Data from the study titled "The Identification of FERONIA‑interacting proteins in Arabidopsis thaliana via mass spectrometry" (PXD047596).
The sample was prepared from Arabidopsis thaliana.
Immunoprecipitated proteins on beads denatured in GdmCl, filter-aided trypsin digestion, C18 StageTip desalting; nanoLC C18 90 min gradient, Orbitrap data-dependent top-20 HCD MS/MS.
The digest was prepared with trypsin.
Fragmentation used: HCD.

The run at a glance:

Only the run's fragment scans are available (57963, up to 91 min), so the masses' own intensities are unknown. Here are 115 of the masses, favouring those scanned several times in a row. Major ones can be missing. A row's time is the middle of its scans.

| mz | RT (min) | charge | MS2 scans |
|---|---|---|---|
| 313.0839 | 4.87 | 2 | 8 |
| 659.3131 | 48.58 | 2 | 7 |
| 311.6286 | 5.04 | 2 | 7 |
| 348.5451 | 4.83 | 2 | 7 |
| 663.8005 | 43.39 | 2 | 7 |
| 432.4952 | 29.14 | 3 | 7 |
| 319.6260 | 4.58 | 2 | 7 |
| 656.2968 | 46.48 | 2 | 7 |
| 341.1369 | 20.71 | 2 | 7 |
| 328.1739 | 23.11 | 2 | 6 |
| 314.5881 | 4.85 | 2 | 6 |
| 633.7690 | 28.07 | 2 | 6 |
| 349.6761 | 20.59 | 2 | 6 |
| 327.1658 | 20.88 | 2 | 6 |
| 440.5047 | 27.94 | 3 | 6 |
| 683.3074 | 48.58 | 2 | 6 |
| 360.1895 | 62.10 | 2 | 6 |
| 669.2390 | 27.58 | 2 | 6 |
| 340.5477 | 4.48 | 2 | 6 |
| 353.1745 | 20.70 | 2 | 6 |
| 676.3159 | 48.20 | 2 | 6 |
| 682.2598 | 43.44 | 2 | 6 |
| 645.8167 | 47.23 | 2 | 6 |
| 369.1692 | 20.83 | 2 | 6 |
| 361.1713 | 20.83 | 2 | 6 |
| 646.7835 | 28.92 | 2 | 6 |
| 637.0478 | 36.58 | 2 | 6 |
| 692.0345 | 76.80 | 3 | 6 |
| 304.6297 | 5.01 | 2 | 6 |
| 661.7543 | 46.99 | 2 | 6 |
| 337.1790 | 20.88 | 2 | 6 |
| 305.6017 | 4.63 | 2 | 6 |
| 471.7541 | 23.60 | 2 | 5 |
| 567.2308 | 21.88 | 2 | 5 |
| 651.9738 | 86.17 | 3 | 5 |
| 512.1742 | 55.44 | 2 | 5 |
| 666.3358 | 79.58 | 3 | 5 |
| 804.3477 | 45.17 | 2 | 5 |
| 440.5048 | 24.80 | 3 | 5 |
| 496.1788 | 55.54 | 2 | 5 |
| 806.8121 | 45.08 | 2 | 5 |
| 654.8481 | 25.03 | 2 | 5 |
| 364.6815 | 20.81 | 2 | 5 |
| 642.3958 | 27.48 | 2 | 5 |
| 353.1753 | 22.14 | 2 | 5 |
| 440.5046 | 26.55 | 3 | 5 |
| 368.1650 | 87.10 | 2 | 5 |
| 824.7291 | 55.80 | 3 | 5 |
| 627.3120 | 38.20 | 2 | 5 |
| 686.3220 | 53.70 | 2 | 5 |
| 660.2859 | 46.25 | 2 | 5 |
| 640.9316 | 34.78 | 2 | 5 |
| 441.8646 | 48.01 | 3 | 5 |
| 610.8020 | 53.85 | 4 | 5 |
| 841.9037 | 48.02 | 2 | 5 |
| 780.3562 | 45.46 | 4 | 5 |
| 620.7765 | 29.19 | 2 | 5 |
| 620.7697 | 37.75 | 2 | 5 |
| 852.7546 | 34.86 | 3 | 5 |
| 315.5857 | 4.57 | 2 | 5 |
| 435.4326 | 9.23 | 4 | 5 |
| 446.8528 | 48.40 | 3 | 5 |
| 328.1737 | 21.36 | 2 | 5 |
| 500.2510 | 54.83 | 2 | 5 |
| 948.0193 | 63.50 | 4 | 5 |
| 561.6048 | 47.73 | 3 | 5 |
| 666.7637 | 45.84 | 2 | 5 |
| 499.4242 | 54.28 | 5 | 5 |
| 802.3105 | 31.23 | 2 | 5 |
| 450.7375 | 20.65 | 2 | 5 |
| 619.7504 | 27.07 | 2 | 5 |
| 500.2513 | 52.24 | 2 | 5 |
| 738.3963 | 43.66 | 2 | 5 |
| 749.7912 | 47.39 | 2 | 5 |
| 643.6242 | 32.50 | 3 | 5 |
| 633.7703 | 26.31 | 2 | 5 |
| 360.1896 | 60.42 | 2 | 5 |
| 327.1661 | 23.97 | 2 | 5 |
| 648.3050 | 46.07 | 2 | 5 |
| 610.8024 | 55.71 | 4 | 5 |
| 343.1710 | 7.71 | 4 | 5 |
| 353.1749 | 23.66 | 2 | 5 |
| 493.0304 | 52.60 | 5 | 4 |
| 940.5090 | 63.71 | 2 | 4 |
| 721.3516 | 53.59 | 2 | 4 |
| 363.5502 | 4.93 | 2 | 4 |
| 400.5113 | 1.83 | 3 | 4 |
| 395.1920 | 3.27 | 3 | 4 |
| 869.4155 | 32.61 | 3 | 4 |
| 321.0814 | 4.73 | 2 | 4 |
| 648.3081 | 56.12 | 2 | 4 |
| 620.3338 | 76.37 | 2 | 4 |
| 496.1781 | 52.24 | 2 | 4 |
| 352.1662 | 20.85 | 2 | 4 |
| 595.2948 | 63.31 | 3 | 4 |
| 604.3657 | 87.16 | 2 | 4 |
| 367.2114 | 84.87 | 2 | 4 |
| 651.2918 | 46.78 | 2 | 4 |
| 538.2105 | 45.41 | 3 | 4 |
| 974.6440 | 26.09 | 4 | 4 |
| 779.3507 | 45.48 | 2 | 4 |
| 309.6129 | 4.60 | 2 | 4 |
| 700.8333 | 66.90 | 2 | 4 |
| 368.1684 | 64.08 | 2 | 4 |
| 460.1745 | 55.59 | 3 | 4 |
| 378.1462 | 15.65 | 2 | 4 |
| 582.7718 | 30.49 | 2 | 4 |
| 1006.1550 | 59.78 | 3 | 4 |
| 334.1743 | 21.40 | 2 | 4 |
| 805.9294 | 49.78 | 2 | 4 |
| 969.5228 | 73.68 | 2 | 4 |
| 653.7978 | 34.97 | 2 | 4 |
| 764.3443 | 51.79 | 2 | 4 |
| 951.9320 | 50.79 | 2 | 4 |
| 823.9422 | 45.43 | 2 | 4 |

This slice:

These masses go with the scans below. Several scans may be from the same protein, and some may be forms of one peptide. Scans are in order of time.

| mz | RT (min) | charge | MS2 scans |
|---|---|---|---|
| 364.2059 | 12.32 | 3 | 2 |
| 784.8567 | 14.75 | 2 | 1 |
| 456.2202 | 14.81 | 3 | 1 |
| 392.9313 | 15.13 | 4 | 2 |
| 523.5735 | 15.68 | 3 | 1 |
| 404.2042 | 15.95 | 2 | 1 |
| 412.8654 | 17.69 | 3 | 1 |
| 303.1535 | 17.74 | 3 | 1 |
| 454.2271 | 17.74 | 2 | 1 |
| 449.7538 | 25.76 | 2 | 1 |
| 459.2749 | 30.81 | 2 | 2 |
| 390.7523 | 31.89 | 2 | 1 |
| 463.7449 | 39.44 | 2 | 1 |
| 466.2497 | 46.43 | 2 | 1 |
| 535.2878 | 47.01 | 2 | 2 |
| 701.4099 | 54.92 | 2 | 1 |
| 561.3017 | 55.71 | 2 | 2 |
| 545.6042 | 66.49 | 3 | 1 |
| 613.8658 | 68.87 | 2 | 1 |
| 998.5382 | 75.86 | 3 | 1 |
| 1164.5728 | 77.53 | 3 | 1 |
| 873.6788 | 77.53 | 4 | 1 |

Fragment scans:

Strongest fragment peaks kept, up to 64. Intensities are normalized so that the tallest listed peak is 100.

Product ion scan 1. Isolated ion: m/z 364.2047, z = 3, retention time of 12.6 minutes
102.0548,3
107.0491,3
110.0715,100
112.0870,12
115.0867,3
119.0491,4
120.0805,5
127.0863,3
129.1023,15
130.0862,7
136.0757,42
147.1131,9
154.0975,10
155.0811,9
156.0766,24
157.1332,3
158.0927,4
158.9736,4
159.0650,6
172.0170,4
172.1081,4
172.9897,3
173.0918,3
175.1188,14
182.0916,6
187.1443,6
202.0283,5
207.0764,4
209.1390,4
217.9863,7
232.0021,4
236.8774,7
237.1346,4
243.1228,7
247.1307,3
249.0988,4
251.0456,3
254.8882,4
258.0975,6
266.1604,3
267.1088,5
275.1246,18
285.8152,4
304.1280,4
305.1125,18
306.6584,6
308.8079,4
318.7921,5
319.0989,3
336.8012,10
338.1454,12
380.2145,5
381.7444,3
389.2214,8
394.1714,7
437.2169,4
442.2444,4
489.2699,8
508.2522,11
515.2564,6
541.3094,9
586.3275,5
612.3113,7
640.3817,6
What each peak is: 102.0548 [E immonium]; 110.0715 [H immonium]; 129.1023 [y1-H2O]; 130.0862 [y1-NH3]; 147.1131 [y1]; 157.1332 [a2]; 266.1604 [y2-H2O]; 338.1454 [internal AEH]; 380.2145 [y7-H2O++]; 389.2214 [y7++]; 437.2169 [internal AEHV]; 442.2444 [y4]; 489.2699 [y9++]; 541.3094 [y5]; 640.3817 [y6]
Ranked matches: {"IAEHVVTGHK": "99%"}
Protein: SNF1-related protein kinase catalytic subunit alpha KIN11 (KIN11, P92958)

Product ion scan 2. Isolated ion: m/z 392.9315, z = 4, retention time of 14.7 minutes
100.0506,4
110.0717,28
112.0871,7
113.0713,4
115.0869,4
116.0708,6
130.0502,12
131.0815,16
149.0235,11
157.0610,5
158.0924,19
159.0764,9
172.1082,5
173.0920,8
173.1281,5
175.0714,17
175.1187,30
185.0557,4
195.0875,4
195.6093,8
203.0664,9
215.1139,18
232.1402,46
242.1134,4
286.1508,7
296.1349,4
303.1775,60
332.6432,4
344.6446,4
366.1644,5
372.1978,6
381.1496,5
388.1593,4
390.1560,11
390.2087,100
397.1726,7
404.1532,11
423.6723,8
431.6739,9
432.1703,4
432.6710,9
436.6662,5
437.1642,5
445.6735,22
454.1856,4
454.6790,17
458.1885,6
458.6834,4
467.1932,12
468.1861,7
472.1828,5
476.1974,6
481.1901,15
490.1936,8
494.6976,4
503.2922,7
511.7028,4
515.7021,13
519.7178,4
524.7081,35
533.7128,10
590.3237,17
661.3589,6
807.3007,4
What each peak is: 110.0717 [H immonium]; 112.0871 [R-NH3 immonium]; 131.0815 [internal GT-CO]; 158.0924 [y1-NH3]; 159.0764 [internal GT]; 173.0920 [internal TA]; 175.0714 [a2]; 175.1187 [y1]; 185.0557 [b2-H2O]; 195.0875 [internal GH]; 195.6093 [y4++]; 203.0664 [b2]; 215.1139 [y2-NH3]; 232.1402 [y2]; 286.1508 [y3-NH3]; 296.1349 [internal HGT]; 303.1775 [y3]; 372.1978 [y4-H2O]; 390.2087 [y4]; 404.1532 [b8++]; 445.6735 [b9-H2O++]; 454.6790 [b9++]; 481.1901 [b10-H2O++]; 490.1936 [b10++]; 503.2922 [y5]; 524.7081 [b11-H2O++]; 533.7128 [b11++]; 590.3237 [y6]; 661.3589 [y7]; 807.3007 [b8]
Ranked matches: {"DSDGHGTHTASISAGR": "99%"}
Protein: Subtilisin-like protease SBT1.5 (SBT1.5, Q9LUM3)

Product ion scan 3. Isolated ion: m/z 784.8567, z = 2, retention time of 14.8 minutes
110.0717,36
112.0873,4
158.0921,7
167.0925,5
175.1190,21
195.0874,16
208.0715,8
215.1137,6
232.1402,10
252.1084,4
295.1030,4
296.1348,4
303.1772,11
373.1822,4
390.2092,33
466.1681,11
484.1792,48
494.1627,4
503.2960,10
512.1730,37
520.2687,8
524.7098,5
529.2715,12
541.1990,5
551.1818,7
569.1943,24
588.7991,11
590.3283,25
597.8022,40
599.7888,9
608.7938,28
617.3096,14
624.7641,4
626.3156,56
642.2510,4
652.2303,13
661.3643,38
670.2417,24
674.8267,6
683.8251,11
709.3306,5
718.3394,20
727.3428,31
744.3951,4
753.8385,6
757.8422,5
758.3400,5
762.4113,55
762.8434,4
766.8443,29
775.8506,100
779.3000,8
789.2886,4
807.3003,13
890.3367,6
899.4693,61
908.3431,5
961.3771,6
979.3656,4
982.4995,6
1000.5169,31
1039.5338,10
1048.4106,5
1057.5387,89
Same neutral mass as scan 2, at another charge and at about the same time. Recurring here: scan 2's b8, y1, y2, y3, y4, y5, y6 and y7.
What each peak is: 110.0717 [H immonium]; 112.0873 [R-NH3 immonium]; 158.0921 [y1-NH3]; 167.0925 [internal GH-CO]; 175.1190 [y1]; 195.0874 [internal GH]; 215.1137 [y2-NH3]; 232.1402 [y2]; 252.1084 [internal GHG]; 296.1348 [internal HGT]; 303.1772 [y3]; 373.1822 [y4-NH3]; 390.2092 [y4]; 484.1792 [a5]; 494.1627 [b5-H2O]; 503.2960 [y5]; 512.1730 [b5]; 520.2687 [y11-H2O++]; 524.7098 [b11-H2O++]; 529.2715 [y11++]; 541.1990 [a6]; 551.1818 [b6-H2O]; 569.1943 [b6]; 588.7991 [y12-H2O++]; 590.3283 [y6]; 597.8022 [y12++]; 617.3096 [y13-H2O++]; 624.7641 [b13-H2O++]; 626.3156 [y13++]; 642.2510 [a7]; 652.2303 [b7-H2O]; 661.3643 [y7]; 670.2417 [b7]; 674.8267 [y14-H2O++]; 683.8251 [y14++]; 718.3394 [y15-H2O++]; 727.3428 [y15++]; 744.3951 [y8-H2O]; 762.4113 [y8]; 775.8506 [p-H2O++]; 789.2886 [b8-H2O]; 807.3003 [b8]; 890.3367 [b9-H2O]; 899.4693 [y9]; 908.3431 [b9]; 961.3771 [b10-H2O]; 982.4995 [y10-H2O]; 1000.5169 [y10]; 1039.5338 [y11-H2O]; 1048.4106 [b11-H2O]; 1057.5387 [y11]
Ranked matches: {"DSDGHGTHTASISAGR": "99%"}
Protein: Subtilisin-like protease SBT1.5 (SBT1.5, Q9LUM3)

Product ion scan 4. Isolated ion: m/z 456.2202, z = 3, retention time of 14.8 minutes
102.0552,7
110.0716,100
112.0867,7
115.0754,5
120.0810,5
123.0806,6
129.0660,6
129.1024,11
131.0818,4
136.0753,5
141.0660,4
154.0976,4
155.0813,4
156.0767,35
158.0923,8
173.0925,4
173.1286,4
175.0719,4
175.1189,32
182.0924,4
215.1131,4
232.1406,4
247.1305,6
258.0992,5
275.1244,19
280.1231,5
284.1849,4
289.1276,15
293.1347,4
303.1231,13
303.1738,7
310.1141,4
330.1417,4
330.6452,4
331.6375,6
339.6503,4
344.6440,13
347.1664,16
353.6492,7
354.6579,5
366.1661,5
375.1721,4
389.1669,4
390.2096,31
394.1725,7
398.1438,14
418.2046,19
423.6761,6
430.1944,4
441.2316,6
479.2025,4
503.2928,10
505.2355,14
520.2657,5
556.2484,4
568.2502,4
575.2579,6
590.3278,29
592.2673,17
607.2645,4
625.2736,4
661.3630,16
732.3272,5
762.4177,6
Against scan 2, the neutral mass is about 202.06 Da lighter. The peaks in common include that scan's y1, y2, y3, y4, y5, y6 and y7. Moved by the same mass, divided by the ion's charge: scan 2's b8++ to 303.1231 (b6++ here), b9++ to 353.6492 (b7++ here), b10++ to 389.1669 (b8++ here).
What each peak is: 110.0716 [H immonium]; 112.0867 [R-NH3 immonium]; 129.0660 [internal AG]; 155.0813 [internal TA-H2O]; 158.0923 [y1-NH3]; 173.0925 [internal TA]; 175.1189 [y1]; 215.1131 [y2-NH3]; 232.1406 [y2]; 303.1231 [b6++]; 303.1738 [y3]; 310.1141 [b3]; 344.6440 [b7-H2O++]; 353.6492 [b7++]; 389.1669 [b8++]; 390.2096 [y4]; 423.6761 [b9-H2O++]; 441.2316 [y9-H2O++]; 503.2928 [y5]; 520.2657 [y11-H2O++]; 590.3278 [y6]; 661.3630 [y7]; 762.4177 [y8]
Ranked matches: {"DGHGTHTASISAGR": "99%"}
Protein: Subtilisin-like protease SBT1.5 (SBT1.5, Q9LUM3)

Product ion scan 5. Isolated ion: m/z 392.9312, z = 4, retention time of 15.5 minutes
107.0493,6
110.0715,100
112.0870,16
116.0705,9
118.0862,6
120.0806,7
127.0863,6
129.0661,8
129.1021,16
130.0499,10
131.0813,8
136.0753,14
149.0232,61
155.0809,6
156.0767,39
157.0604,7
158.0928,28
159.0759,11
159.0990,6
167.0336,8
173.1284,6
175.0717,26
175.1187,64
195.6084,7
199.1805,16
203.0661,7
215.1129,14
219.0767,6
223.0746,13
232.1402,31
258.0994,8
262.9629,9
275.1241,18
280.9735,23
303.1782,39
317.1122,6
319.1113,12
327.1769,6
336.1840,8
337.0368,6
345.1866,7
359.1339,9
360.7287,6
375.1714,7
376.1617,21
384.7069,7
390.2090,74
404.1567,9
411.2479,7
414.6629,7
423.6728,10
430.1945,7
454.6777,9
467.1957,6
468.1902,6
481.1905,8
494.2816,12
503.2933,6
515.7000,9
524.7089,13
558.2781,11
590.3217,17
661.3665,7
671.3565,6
The same precursor as scan 2. Recurring here: that scan's y1, y2, y3, y4, y4++, y5, y6 and y7.
What each peak is: 110.0715 [H immonium]; 112.0870 [R-NH3 immonium]; 129.0661 [internal AG]; 131.0813 [internal GT-CO]; 158.0928 [y1-NH3]; 159.0759 [internal GT]; 175.0717 [a2]; 175.1187 [y1]; 195.6084 [y4++]; 203.0661 [b2]; 215.1129 [y2-NH3]; 232.1402 [y2]; 303.1782 [y3]; 390.2090 [y4]; 404.1567 [b8++]; 454.6777 [b9++]; 481.1905 [b10-H2O++]; 503.2933 [y5]; 524.7089 [b11-H2O++]; 590.3217 [y6]; 661.3665 [y7]
Ranked matches: {"DSDGHGTHTASISAGR": "99%"}
Protein: Subtilisin-like protease SBT1.5 (SBT1.5, Q9LUM3)

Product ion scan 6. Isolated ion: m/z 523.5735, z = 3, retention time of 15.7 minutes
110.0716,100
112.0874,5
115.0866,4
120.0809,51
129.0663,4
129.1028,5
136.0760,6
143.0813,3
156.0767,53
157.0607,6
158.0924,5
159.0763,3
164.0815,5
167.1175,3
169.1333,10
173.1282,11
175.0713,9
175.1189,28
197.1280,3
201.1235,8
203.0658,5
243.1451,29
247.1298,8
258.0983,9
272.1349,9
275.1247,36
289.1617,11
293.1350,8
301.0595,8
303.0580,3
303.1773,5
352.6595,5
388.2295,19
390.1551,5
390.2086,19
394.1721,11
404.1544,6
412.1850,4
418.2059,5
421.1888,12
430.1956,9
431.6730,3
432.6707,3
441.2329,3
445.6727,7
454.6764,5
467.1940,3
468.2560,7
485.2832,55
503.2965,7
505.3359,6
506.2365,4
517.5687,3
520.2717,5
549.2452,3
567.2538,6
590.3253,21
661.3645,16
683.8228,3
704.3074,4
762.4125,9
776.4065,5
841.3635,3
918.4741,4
Same neutral mass as scan 3, in a different charge state. The peaks in common include that scan's y1, y3, y4, y5, y6, y7, y8 and y14++.
What each peak is: 110.0716 [H immonium]; 112.0874 [R-NH3 immonium]; 129.0663 [internal AG]; 158.0924 [y1-NH3]; 159.0763 [internal GT]; 173.1282 [internal SI-CO]; 175.0713 [a2]; 175.1189 [y1]; 201.1235 [internal SI]; 203.0658 [b2]; 243.1451 [y5-H2O++]; 303.1773 [y3]; 390.2086 [y4]; 404.1544 [b8++]; 441.2329 [y9-H2O++]; 445.6727 [b9-H2O++]; 454.6764 [b9++]; 485.2832 [y5-H2O]; 503.2965 [y5]; 517.5687 [p-H2O+++]; 520.2717 [y11-H2O++]; 590.3253 [y6]; 661.3645 [y7]; 683.8228 [y14++]; 762.4125 [y8]
Ranked matches: {"DSDGHGTHTASISAGR": "99%"}
Protein: Subtilisin-like protease SBT1.5 (SBT1.5, Q9LUM3)

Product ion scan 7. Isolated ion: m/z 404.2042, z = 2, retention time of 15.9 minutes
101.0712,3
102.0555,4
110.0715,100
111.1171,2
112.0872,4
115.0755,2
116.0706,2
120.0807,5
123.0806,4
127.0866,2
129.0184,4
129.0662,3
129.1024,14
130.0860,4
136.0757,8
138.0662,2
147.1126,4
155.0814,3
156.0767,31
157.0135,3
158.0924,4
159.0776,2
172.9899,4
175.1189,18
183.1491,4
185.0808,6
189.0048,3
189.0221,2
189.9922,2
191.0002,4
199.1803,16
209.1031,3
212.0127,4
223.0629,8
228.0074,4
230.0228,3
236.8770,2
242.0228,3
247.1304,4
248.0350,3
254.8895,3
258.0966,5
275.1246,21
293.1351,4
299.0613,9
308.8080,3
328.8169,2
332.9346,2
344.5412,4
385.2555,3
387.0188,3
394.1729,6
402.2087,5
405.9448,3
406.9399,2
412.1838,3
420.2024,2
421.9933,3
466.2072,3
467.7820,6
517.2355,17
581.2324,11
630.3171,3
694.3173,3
What each peak is: 112.0872 [R-NH3 immonium]; 158.0924 [y1-NH3]; 175.1189 [y1]; 199.1803 [a2]; 402.2087 [y4-CH4SO]; 466.2072 [y4]; 517.2355 [y5-CH4SO]; 581.2324 [y5]; 630.3171 [y6-CH4SO]; 694.3173 [y6]
Ranked matches: {"LIDSM[Oxidation]GR": "90%"}
Protein: Pentatricopeptide repeat-containing protein At4g16390, chloroplastic (P67, Q8GWE0)

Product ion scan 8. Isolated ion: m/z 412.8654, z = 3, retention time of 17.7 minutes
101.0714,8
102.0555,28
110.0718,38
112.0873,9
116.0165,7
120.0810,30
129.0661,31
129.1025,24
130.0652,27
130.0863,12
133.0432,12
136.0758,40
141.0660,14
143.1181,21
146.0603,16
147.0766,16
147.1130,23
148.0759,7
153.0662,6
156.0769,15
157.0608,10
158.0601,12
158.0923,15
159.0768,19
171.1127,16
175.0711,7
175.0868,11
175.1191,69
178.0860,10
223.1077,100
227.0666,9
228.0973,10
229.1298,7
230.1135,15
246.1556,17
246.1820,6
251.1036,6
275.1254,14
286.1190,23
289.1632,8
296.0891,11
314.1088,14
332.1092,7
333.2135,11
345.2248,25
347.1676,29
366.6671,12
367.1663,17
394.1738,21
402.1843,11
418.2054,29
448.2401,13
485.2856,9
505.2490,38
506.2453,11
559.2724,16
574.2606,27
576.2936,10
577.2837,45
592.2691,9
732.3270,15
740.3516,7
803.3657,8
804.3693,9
What each peak is: 112.0873 [R-NH3 immonium]; 133.0432 [C(cam) immonium]; 158.0923 [y1-NH3]; 175.1191 [y1]; 229.1298 [y2-NH3]; 246.1556 [y2]; 345.2248 [y3]; 366.6671 [b7++]; 505.2490 [y4]; 559.2724 [y5-NH3]; 574.2606 [b5]; 576.2936 [y5]; 732.3270 [b7]
Ranked matches: {"KIDC[Carbamidomethyl]GSAC[Carbamidomethyl]VAR": "99%"}
Protein: Gibberellin-regulated protein 1 (GASA1, P46689)

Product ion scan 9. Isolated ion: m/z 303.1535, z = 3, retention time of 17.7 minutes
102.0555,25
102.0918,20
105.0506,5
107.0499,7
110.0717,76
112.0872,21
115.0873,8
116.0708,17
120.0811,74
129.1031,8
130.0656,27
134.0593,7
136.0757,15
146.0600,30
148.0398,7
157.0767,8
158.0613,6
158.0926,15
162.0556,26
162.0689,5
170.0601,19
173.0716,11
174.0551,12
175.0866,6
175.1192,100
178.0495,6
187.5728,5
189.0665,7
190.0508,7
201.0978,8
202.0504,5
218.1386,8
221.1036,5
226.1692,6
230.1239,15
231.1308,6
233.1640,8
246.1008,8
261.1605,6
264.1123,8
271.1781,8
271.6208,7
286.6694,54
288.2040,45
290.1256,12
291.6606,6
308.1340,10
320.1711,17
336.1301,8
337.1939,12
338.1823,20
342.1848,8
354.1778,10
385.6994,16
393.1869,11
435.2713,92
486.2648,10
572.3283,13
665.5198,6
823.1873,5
What each peak is: 110.0717 [H immonium]; 112.0872 [R-NH3 immonium]; 120.0811 [F immonium]; 158.0926 [y1-NH3]; 175.1192 [y1]; 218.1386 [y3++]; 233.1640 [internal FI-CO]; 261.1605 [internal FI]; 271.1781 [y2-NH3]; 286.6694 [y4++]; 288.2040 [y2]; 337.1939 [y5++]; 435.2713 [y3]; 572.3283 [y4]
Ranked matches: {"M[Oxidation]STHFIR": "99%"}
Protein: Subtilisin-like protease SBT1.5 (SBT1.5, Q9LUM3)

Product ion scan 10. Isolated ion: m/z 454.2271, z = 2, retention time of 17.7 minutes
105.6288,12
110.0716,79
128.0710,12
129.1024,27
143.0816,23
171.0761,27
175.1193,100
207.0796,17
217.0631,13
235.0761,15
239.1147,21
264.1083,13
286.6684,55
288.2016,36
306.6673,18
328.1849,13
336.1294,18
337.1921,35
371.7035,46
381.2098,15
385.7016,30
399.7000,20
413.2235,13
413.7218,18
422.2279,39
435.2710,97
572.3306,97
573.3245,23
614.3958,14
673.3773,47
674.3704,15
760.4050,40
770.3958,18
Same neutral mass as scan 9, at another charge and at about the same time. Shared peaks include scan 9's y1, y2, y3, y4, y4++ and y5++.
What each peak is: 110.0716 [H immonium]; 171.0761 [b2-CH4SO]; 175.1193 [y1]; 207.0796 [a2]; 217.0631 [b2-H2O]; 235.0761 [b2]; 239.1147 [internal TH]; 286.6684 [y4++]; 288.2016 [y2]; 328.1849 [y5-H2O++]; 337.1921 [y5++]; 371.7035 [y6-H2O++]; 422.2279 [p-CH4SO++]; 435.2710 [y3]; 572.3306 [y4]; 673.3773 [y5]; 760.4050 [y6]
Ranked matches: {"M[Oxidation]STHFIR": "99%"}
Protein: Subtilisin-like protease SBT1.5 (SBT1.5, Q9LUM3)

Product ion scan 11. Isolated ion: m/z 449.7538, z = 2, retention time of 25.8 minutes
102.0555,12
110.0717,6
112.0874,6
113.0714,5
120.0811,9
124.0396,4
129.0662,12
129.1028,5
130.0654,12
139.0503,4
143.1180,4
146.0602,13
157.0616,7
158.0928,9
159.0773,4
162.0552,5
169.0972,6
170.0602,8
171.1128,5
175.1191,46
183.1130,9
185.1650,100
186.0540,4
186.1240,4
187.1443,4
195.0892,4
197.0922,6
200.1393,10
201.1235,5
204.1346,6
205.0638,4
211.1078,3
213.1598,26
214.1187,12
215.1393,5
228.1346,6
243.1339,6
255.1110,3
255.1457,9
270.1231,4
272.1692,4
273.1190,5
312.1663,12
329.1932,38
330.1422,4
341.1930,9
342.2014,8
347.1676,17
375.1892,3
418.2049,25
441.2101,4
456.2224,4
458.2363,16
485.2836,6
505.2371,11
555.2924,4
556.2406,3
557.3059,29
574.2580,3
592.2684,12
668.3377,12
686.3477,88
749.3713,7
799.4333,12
What each peak is: 102.0555 [E immonium]; 112.0874 [R-NH3 immonium]; 158.0928 [y1-NH3]; 175.1191 [y1]; 185.1650 [a2]; 213.1598 [b2]; 215.1393 [internal IE-CO]; 243.1339 [internal IE]; 255.1457 [y2-NH3]; 272.1692 [y2]; 312.1663 [y3-NH3]; 329.1932 [y3]; 342.2014 [b3]; 441.2101 [y4-NH3]; 458.2363 [y4]; 557.3059 [y5]; 668.3377 [y6-H2O]; 686.3477 [y6]; 799.4333 [y7]
Ranked matches: {"VIEVEGPR": "99%"}
Protein: Large ribosomal subunit protein uL6z/uL6y (RPL9B, P49209) (or a close relative)

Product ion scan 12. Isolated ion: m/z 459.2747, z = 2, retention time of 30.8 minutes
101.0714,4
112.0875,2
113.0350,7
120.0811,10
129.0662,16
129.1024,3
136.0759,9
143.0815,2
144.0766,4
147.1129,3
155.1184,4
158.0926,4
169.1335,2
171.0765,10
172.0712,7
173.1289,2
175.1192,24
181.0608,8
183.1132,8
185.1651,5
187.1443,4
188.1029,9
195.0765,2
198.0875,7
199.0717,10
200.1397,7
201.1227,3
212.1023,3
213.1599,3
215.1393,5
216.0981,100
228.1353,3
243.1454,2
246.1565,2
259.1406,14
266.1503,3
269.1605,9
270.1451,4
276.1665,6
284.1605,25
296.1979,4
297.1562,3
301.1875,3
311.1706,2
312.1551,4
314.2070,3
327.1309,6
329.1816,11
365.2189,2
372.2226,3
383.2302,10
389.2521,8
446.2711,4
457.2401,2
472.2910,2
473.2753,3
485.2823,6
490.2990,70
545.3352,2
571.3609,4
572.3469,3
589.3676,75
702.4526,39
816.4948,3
What each peak is: 112.0875 [R-NH3 immonium]; 158.0926 [y1-NH3]; 173.1289 [internal VT-CO]; 175.1192 [y1]; 183.1132 [internal VT-H2O]; 185.1651 [internal IV-CO]; 187.1443 [internal TI-CO]; 188.1029 [a2]; 198.0875 [b2-H2O]; 199.0717 [b2-NH3]; 200.1397 [internal NI-CO]; 201.1227 [internal VT]; 213.1599 [internal IV]; 215.1393 [internal TI]; 216.0981 [b2]; 228.1353 [internal NI]; 259.1406 [y2-NH3]; 276.1665 [y2]; 296.1979 [internal IVT-H2O]; 301.1875 [a3]; 311.1706 [b3-H2O]; 312.1551 [b3-NH3]; 314.2070 [internal IVT]; 329.1816 [b3]; 372.2226 [y3-NH3]; 389.2521 [y3]; 472.2910 [y4-H2O]; 473.2753 [y4-NH3]; 490.2990 [y4]; 571.3609 [y5-H2O]; 572.3469 [y5-NH3]; 589.3676 [y5]; 702.4526 [y6]; 816.4948 [y7]
Ranked matches: {"TNIVTITR": "99%"}
Protein: Subtilisin-like protease SBT1.5 (SBT1.5, Q9LUM3)

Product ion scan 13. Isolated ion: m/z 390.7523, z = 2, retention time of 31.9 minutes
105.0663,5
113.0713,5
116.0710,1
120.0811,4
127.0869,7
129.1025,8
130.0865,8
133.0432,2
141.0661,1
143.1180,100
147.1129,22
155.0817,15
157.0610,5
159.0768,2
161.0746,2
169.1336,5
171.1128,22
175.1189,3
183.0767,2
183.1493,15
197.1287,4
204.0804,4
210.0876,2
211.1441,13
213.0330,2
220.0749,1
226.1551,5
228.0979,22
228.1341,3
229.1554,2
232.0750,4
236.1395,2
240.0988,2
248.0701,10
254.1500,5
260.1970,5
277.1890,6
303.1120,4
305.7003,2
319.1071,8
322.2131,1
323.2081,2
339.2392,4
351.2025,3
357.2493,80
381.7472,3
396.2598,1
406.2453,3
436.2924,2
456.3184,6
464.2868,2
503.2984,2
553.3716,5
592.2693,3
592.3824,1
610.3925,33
What each peak is: 127.0869 [internal GP-CO]; 129.1025 [y1-H2O]; 130.0865 [y1-NH3]; 143.1180 [a2]; 147.1129 [y1]; 155.0817 [internal GP]; 169.1336 [internal PV-CO]; 171.1128 [b2]; 183.1493 [internal PI-CO]; 197.1287 [internal PV]; 211.1441 [internal PI]; 228.1341 [b3]; 254.1500 [internal GPV]; 260.1970 [y2]; 277.1890 [y5++]; 305.7003 [y6++]; 339.2392 [y3-H2O]; 351.2025 [internal GPVP]; 357.2493 [y3]; 381.7472 [p-H2O++]; 406.2453 [b5-H2O]; 456.3184 [y4]; 503.2984 [b6-H2O]; 553.3716 [y5]; 610.3925 [y6]
Ranked matches: {"GLGPVPIK": "99%"}
Protein: Subtilisin-like protease SBT1.5 (SBT1.5, Q9LUM3)

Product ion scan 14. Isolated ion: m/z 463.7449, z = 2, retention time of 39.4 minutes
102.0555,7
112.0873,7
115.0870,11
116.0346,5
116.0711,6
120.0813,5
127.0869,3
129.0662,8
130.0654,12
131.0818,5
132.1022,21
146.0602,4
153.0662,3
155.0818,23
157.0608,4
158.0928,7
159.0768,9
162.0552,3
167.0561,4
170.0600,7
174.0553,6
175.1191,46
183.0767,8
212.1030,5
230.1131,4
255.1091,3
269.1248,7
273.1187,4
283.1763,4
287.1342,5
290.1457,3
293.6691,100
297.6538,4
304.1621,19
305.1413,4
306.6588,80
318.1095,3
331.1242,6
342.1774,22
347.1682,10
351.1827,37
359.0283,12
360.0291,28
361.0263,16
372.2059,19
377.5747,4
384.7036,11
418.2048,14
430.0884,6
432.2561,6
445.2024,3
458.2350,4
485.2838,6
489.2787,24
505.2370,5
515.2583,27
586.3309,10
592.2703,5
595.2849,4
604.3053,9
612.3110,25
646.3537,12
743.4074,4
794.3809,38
What each peak is: 112.0873 [R-NH3 immonium]; 131.0818 [a2]; 158.0928 [y1-NH3]; 159.0768 [b2]; 175.1191 [y1]; 273.1187 [y2-NH3]; 290.1457 [y2]; 297.6538 [y5-H2O++]; 306.6588 [y5++]; 418.2048 [y3]; 515.2583 [y4]; 595.2849 [y5-NH3]; 612.3110 [y5]
Ranked matches: {"ASRPPQDR": "99%"}
Protein: ARM repeat superfamily protein (IMB4, Q8W498)

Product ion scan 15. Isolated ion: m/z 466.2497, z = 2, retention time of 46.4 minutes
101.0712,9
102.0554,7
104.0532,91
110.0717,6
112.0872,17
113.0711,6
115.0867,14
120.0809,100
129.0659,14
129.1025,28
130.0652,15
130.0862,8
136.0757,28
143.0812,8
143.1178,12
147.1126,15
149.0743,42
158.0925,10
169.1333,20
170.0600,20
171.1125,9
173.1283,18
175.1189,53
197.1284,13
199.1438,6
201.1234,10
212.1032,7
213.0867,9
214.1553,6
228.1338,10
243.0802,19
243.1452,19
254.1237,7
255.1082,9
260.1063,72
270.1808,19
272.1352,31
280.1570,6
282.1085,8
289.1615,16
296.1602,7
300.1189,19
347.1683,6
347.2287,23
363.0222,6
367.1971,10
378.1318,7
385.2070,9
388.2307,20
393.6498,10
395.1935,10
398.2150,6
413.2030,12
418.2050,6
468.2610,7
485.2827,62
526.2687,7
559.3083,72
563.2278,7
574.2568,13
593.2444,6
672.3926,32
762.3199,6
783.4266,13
What each peak is: 101.0712 [Q immonium]; 104.0532 [M immonium]; 129.1025 [y1-H2O]; 130.0862 [y1-NH3]; 147.1126 [y1]; 243.0802 [b2-NH3]; 260.1063 [b2]; 280.1570 [y5++]; 282.1085 [internal PDS-H2O]; 300.1189 [internal PDS]; 347.2287 [y3]; 413.2030 [internal IPDS]; 559.3083 [y5]; 672.3926 [y6]; 783.4266 [y7-NH3]
Ranked matches: {"MQIPDSLK": "95%"}
Protein: Large ribosomal subunit protein uL6c (RPL6, O23049)

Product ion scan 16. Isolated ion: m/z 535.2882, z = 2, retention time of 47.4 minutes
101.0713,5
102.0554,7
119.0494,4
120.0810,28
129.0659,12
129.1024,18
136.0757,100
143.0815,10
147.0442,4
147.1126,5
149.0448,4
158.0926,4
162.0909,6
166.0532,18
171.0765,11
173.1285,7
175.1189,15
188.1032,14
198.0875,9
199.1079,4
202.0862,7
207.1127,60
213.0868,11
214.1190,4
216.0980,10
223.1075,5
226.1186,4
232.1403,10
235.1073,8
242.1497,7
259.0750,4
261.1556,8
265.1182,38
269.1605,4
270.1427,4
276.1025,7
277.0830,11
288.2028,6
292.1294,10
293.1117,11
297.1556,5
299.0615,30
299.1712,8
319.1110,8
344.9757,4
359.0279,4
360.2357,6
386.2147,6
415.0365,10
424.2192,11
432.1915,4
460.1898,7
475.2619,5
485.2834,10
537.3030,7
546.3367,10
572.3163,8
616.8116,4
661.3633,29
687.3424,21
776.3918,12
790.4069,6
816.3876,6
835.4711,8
What each peak is: 120.0810 [F immonium]; 129.1024 [y1-H2O]; 136.0757 [Y immonium]; 147.1126 [y1]; 207.1127 [a2]; 235.1073 [b2]; 242.1497 [internal AAV]; 261.1556 [y2]; 292.1294 [b3]; 299.1712 [internal GAAV]; 424.2192 [y3]; 537.3030 [y4]; 835.4711 [y8]
Ranked matches: {"SFGAAVIYNK": "99%"}
Protein: Aquaporin PIP2-2 (PIP2-2, P43287) (or a close relative)

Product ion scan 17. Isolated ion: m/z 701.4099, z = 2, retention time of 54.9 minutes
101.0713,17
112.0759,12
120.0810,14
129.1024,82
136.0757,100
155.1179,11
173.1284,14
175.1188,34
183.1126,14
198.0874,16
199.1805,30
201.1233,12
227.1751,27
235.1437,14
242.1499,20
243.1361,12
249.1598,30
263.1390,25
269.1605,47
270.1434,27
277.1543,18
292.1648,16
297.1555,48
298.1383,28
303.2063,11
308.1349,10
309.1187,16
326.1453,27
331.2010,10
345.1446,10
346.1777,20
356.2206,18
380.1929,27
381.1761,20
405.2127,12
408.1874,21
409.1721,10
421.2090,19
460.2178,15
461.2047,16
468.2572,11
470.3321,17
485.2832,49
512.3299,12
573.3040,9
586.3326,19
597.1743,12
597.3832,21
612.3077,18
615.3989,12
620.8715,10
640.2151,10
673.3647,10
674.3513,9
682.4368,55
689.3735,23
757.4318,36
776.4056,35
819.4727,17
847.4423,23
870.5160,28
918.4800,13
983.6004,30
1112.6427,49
What each peak is: 129.1024 [y1-H2O]; 199.1805 [a2]; 227.1751 [b2]; 356.2206 [b3]; 470.3321 [y4]; 819.4727 [y7]
Ranked matches: {"ILEINPDHPIIK": "90%"}
Protein: Heat shock protein 90-5, chloroplastic (HSP90-5, Q9SIF2)

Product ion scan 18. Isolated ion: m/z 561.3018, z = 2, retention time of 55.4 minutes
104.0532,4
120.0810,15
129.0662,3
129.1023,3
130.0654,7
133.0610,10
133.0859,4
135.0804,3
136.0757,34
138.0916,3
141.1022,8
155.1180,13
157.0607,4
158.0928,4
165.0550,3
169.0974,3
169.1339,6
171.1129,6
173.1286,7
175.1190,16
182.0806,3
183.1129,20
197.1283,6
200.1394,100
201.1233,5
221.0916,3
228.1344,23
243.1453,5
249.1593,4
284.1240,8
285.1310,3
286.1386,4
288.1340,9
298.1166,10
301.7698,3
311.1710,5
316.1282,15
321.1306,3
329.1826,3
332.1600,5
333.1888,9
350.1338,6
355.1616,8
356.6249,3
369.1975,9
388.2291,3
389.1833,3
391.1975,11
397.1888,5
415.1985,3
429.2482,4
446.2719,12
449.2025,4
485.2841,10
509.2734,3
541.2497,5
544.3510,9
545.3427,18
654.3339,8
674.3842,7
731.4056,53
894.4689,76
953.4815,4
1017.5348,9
What each peak is: 136.0757 [Y immonium]; 158.0928 [y1-NH3]; 171.1129 [internal IG]; 175.1190 [y1]; 200.1394 [a2]; 221.0916 [internal YG]; 228.1344 [b2]; 286.1386 [internal GEV]; 329.1826 [y6-NH3++]; 333.1888 [y3]; 350.1338 [internal YGE]; 391.1975 [b3]; 429.2482 [y4-NH3]; 446.2719 [y4]; 449.2025 [internal YGEV]; 545.3427 [y5]; 674.3842 [y6]; 731.4056 [y7]; 894.4689 [y8]
Ranked matches: {"NLYGEVIGTR": "99%"}
Protein: Chlorophyll a-b binding protein CP29.2, chloroplastic (LHCB4.2, Q9XF88)

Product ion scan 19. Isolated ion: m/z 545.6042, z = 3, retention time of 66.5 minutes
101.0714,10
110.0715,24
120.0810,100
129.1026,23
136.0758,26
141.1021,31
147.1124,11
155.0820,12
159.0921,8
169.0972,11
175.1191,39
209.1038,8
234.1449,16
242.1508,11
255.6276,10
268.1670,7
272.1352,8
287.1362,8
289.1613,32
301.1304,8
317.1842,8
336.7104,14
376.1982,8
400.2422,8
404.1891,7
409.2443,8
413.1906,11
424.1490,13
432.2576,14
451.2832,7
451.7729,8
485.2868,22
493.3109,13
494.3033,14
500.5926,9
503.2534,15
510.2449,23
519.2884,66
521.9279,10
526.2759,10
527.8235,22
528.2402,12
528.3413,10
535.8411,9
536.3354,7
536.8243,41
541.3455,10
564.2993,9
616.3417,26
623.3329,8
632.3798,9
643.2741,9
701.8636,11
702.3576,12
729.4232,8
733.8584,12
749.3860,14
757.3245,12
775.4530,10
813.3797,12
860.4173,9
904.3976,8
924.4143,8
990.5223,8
What each peak is: 101.0714 [Q immonium]; 110.0715 [H immonium]; 120.0810 [F immonium]; 129.1026 [y1-H2O]; 141.1021 [a2]; 147.1124 [y1]; 169.0972 [b2]; 234.1449 [y2]; 317.1842 [y3-CH4SO]; 413.1906 [internal GFAH]; 510.2449 [internal PGFAH]; 521.9279 [y14+++]; 623.3329 [internal PGFAHL]; 643.2741 [y5]; 733.8584 [y13++]; 749.3860 [y7-CH4SO]; 813.3797 [y7]; 924.4143 [y8-NH3]; 990.5223 [y9-CH4SO]
Ranked matches: {"APGFAHLQGLDFM[Oxidation]SK": "90%"}
Protein: NADH dehydrogenase [ubiquinone] iron-sulfur protein 2 (NAD7, P93306)

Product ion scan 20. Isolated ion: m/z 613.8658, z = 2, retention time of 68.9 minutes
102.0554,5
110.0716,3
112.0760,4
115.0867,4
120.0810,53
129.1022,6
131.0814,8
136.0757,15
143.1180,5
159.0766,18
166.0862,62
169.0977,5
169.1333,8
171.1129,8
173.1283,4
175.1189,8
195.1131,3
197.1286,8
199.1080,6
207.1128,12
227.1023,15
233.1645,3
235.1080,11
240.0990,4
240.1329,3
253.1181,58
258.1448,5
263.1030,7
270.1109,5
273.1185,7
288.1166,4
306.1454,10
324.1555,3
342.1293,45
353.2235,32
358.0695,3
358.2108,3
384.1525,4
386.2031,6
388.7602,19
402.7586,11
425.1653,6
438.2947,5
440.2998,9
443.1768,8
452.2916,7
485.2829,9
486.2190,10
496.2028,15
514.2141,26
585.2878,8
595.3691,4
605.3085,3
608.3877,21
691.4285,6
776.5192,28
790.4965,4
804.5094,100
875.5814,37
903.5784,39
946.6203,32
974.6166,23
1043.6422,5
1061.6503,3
What each peak is: 120.0810 [F immonium]; 131.0814 [internal AS-CO]; 143.1180 [a2]; 159.0766 [internal AS]; 166.0862 [y1]; 169.0977 [internal PA]; 169.1333 [internal PV-CO]; 171.1129 [b2]; 197.1286 [internal PV]; 235.1080 [y2-H2O]; 240.1329 [internal VAS-H2O]; 253.1181 [y2]; 258.1448 [internal VAS]; 306.1454 [y3-H2O]; 324.1555 [y3]; 353.2235 [b7++]; 402.7586 [b8++]; 440.2998 [b4]; 452.2916 [b9++]; 608.3877 [b6]; 776.5192 [a8]; 804.5094 [b8]; 875.5814 [a9]; 903.5784 [b9]; 946.6203 [a10]; 974.6166 [b10]; 1043.6422 [b11-H2O]; 1061.6503 [b11]
Ranked matches: {"LGIRPAPVVASF": "99%"}
Protein: Subtilisin-like protease SBT1.5 (SBT1.5, Q9LUM3)

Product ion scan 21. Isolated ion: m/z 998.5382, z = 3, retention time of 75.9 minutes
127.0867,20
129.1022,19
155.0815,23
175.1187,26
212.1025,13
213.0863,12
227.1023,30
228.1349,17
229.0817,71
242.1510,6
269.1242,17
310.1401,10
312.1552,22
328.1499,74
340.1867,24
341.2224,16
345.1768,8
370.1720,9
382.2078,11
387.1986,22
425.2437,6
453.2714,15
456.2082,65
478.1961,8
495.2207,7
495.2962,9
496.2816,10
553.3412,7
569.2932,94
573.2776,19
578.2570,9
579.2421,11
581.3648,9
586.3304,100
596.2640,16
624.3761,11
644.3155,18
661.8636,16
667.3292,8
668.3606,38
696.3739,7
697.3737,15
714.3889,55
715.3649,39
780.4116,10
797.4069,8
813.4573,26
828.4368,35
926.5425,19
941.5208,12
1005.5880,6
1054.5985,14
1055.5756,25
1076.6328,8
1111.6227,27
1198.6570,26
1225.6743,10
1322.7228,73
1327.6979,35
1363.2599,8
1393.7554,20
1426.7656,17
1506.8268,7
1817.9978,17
What each peak is: 127.0867 [a2]; 155.0815 [b2]; 175.1187 [y1]; 269.1242 [b3]; 310.1401 [internal PET-H2O]; 312.1552 [internal PDV]; 328.1499 [internal PET]; 340.1867 [internal PEI]; 370.1720 [y3-NH3]; 382.2078 [internal PGLN]; 387.1986 [y3]; 453.2714 [internal PEIL]; 478.1961 [b5-NH3]; 495.2207 [b5]; 495.2962 [internal PGLNI]; 573.2776 [y4]; 578.2570 [b6-H2O]; 579.2421 [b6-NH3]; 581.3648 [internal PEILK]; 596.2640 [b6]; 644.3155 [y5]; 661.8636 [y12++]; 667.3292 [internal PETPEI]; 828.4368 [y7]; 941.5208 [y8]; 1225.6743 [y11]; 1322.7228 [y12]; 1363.2599 [y25++]; 1393.7554 [y13]; 1817.9978 [y17]
Ranked matches: {"GPNPETPEILKPDVIAPGLNILAAWPDR": "99%"}
Protein: Subtilisin-like protease SBT1.5 (SBT1.5, Q9LUM3)

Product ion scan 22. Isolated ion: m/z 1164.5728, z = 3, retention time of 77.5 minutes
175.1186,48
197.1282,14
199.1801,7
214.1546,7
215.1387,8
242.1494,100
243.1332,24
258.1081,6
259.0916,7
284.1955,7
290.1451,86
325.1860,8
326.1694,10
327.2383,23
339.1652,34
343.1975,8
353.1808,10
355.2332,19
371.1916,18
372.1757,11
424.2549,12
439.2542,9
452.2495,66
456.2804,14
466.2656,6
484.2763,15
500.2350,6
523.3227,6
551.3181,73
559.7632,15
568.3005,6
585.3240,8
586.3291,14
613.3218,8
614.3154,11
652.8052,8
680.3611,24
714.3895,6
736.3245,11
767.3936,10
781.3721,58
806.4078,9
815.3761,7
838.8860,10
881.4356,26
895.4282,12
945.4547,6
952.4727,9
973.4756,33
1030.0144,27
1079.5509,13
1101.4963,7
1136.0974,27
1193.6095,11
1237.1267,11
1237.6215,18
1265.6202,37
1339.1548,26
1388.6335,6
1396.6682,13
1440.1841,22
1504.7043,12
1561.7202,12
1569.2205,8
What each peak is: 175.1186 [y1]; 214.1546 [a3]; 215.1387 [internal LE-CO]; 242.1494 [b3]; 243.1332 [internal LE]; 259.0916 [internal EE]; 284.1955 [internal GLL]; 290.1451 [y2]; 327.2383 [a4]; 355.2332 [b4]; 372.1757 [internal LEE]; 456.2804 [a5]; 466.2656 [b5-H2O]; 484.2763 [b5]; 559.7632 [y9++]; 585.3240 [a6]; 613.3218 [b6]; 652.8052 [y10++]; 736.3245 [y6]; 781.3721 [y13++]; 815.3761 [b8]; 838.8860 [y14++]; 895.4282 [y15++]; 973.4756 [y17++]; 1030.0144 [y18++]; 1079.5509 [y19++]; 1101.4963 [y9-NH3]; 1136.0974 [y20++]; 1193.6095 [y21++]; 1237.1267 [y22++]; 1237.6215 [y22++ isotope]; 1265.6202 [y23++]; 1339.1548 [y24++]; 1396.6682 [y25++]; 1440.1841 [y26++]; 1504.7043 [y27++]; 1561.7202 [y13]; 1569.2205 [y28++]
Ranked matches: {"AGLLEESDFGSDLVIGVIDTGVWPERPSFDDR": "99%"}
Protein: Subtilisin-like protease SBT1.5 (SBT1.5, Q9LUM3)

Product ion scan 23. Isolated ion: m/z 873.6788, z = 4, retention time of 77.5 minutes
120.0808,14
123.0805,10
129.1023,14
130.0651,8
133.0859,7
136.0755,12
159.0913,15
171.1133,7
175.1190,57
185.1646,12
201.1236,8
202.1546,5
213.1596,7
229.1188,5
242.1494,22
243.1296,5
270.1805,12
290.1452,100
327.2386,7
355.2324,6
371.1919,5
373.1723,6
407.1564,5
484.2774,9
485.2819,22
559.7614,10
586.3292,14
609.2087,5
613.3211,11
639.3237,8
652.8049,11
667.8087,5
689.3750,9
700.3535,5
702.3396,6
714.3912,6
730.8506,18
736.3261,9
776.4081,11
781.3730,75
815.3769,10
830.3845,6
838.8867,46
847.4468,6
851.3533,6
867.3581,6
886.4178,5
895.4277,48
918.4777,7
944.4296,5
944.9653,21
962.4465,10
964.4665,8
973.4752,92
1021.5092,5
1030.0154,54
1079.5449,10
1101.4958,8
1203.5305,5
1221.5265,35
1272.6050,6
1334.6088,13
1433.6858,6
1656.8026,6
Same neutral mass as scan 22, at another charge and at about the same time. Shared peaks include scan 22's y9++, y10++, y13++, y14++, y15++, y17++, y18++ and y19++.
What each peak is: 120.0808 [F immonium]; 159.0913 [W immonium]; 171.1133 [internal GL]; 175.1190 [y1]; 185.1646 [internal LV-CO]; 201.1236 [internal DL-CO]; 213.1596 [internal LV]; 229.1188 [internal DL]; 242.1494 [b3]; 270.1805 [internal VIG]; 290.1452 [y2]; 327.2386 [a4]; 355.2324 [b4]; 373.1723 [internal GSDL]; 407.1564 [internal SDFG]; 484.2774 [b5]; 559.7614 [y9++]; 613.3211 [b6]; 652.8049 [y10++]; 700.3535 [b7]; 702.3396 [y11++]; 730.8506 [y12++]; 736.3261 [y6]; 781.3730 [y13++]; 815.3769 [b8]; 838.8867 [y14++]; 886.4178 [y15-H2O++]; 895.4277 [y15++]; 944.4296 [b9-H2O]; 944.9653 [y16++]; 962.4465 [b9]; 964.4665 [y17-H2O++]; 973.4752 [y17++]; 1021.5092 [y18-NH3++]; 1030.0154 [y18++]; 1079.5449 [y19++]; 1101.4958 [y9-NH3]; 1221.5265 [b12]; 1334.6088 [b13]; 1433.6858 [b14]
Ranked matches: {"AGLLEESDFGSDLVIGVIDTGVWPERPSFDDR": "99%"}
Protein: Subtilisin-like protease SBT1.5 (SBT1.5, Q9LUM3)

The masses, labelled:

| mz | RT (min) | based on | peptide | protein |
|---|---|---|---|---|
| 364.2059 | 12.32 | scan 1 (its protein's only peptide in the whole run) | IAEHVVTGHK | KIN11 (rests on one peptide) |
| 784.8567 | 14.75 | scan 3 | DSDGHGTHTASISAGR | SBT1.5 |
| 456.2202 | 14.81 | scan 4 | DGHGTHTASISAGR | SBT1.5 |
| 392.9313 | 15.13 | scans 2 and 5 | DSDGHGTHTASISAGR | SBT1.5 |
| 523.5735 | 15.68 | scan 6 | DSDGHGTHTASISAGR | SBT1.5 |
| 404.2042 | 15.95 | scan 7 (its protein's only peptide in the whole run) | LIDSM[Oxidation]GR | P67 (rests on one peptide) |
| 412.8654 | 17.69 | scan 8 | KIDC[Carbamidomethyl]GSAC[Carbamidomethyl]VAR | GASA1 |
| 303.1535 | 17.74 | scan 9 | M[Oxidation]STHFIR | SBT1.5 |
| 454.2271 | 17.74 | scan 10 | M[Oxidation]STHFIR | SBT1.5 |
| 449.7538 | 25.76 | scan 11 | VIEVEGPR | RPL9B (or a close relative) |
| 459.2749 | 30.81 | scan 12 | TNIVTITR | SBT1.5 |
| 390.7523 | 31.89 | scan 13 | GLGPVPIK | SBT1.5 |
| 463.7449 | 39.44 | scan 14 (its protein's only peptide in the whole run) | ASRPPQDR | IMB4 (rests on one peptide) |
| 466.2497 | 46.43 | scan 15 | MQIPDSLK | RPL6 |
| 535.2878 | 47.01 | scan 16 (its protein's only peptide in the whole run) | SFGAAVIYNK | PIP2-2 (or a close relative) (rests on one peptide) |
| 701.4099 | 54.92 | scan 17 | ILEINPDHPIIK | HSP90-5 |
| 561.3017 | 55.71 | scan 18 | NLYGEVIGTR | LHCB4.2 |
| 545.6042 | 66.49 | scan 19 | APGFAHLQGLDFM[Oxidation]SK | NAD7 |
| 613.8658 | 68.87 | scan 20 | LGIRPAPVVASF | SBT1.5 |
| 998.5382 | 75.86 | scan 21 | GPNPETPEILKPDVIAPGLNILAAWPDR | SBT1.5 |
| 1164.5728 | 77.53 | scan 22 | AGLLEESDFGSDLVIGVIDTGVWPERPSFDDR | SBT1.5 |
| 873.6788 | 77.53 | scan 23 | AGLLEESDFGSDLVIGVIDTGVWPERPSFDDR | SBT1.5 |

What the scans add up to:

- Scans 2, 3, 4, 5, 6, 9, 10, 12, 13, 20, 21, 22 and 23: 8 peptides of Subtilisin-like protease SBT1.5 (SBT1.5, Q9LUM3). These scans cover residues 119-158, 206-221, 485-496, 500-527, 642-649 and 683-689 of its 775 residues.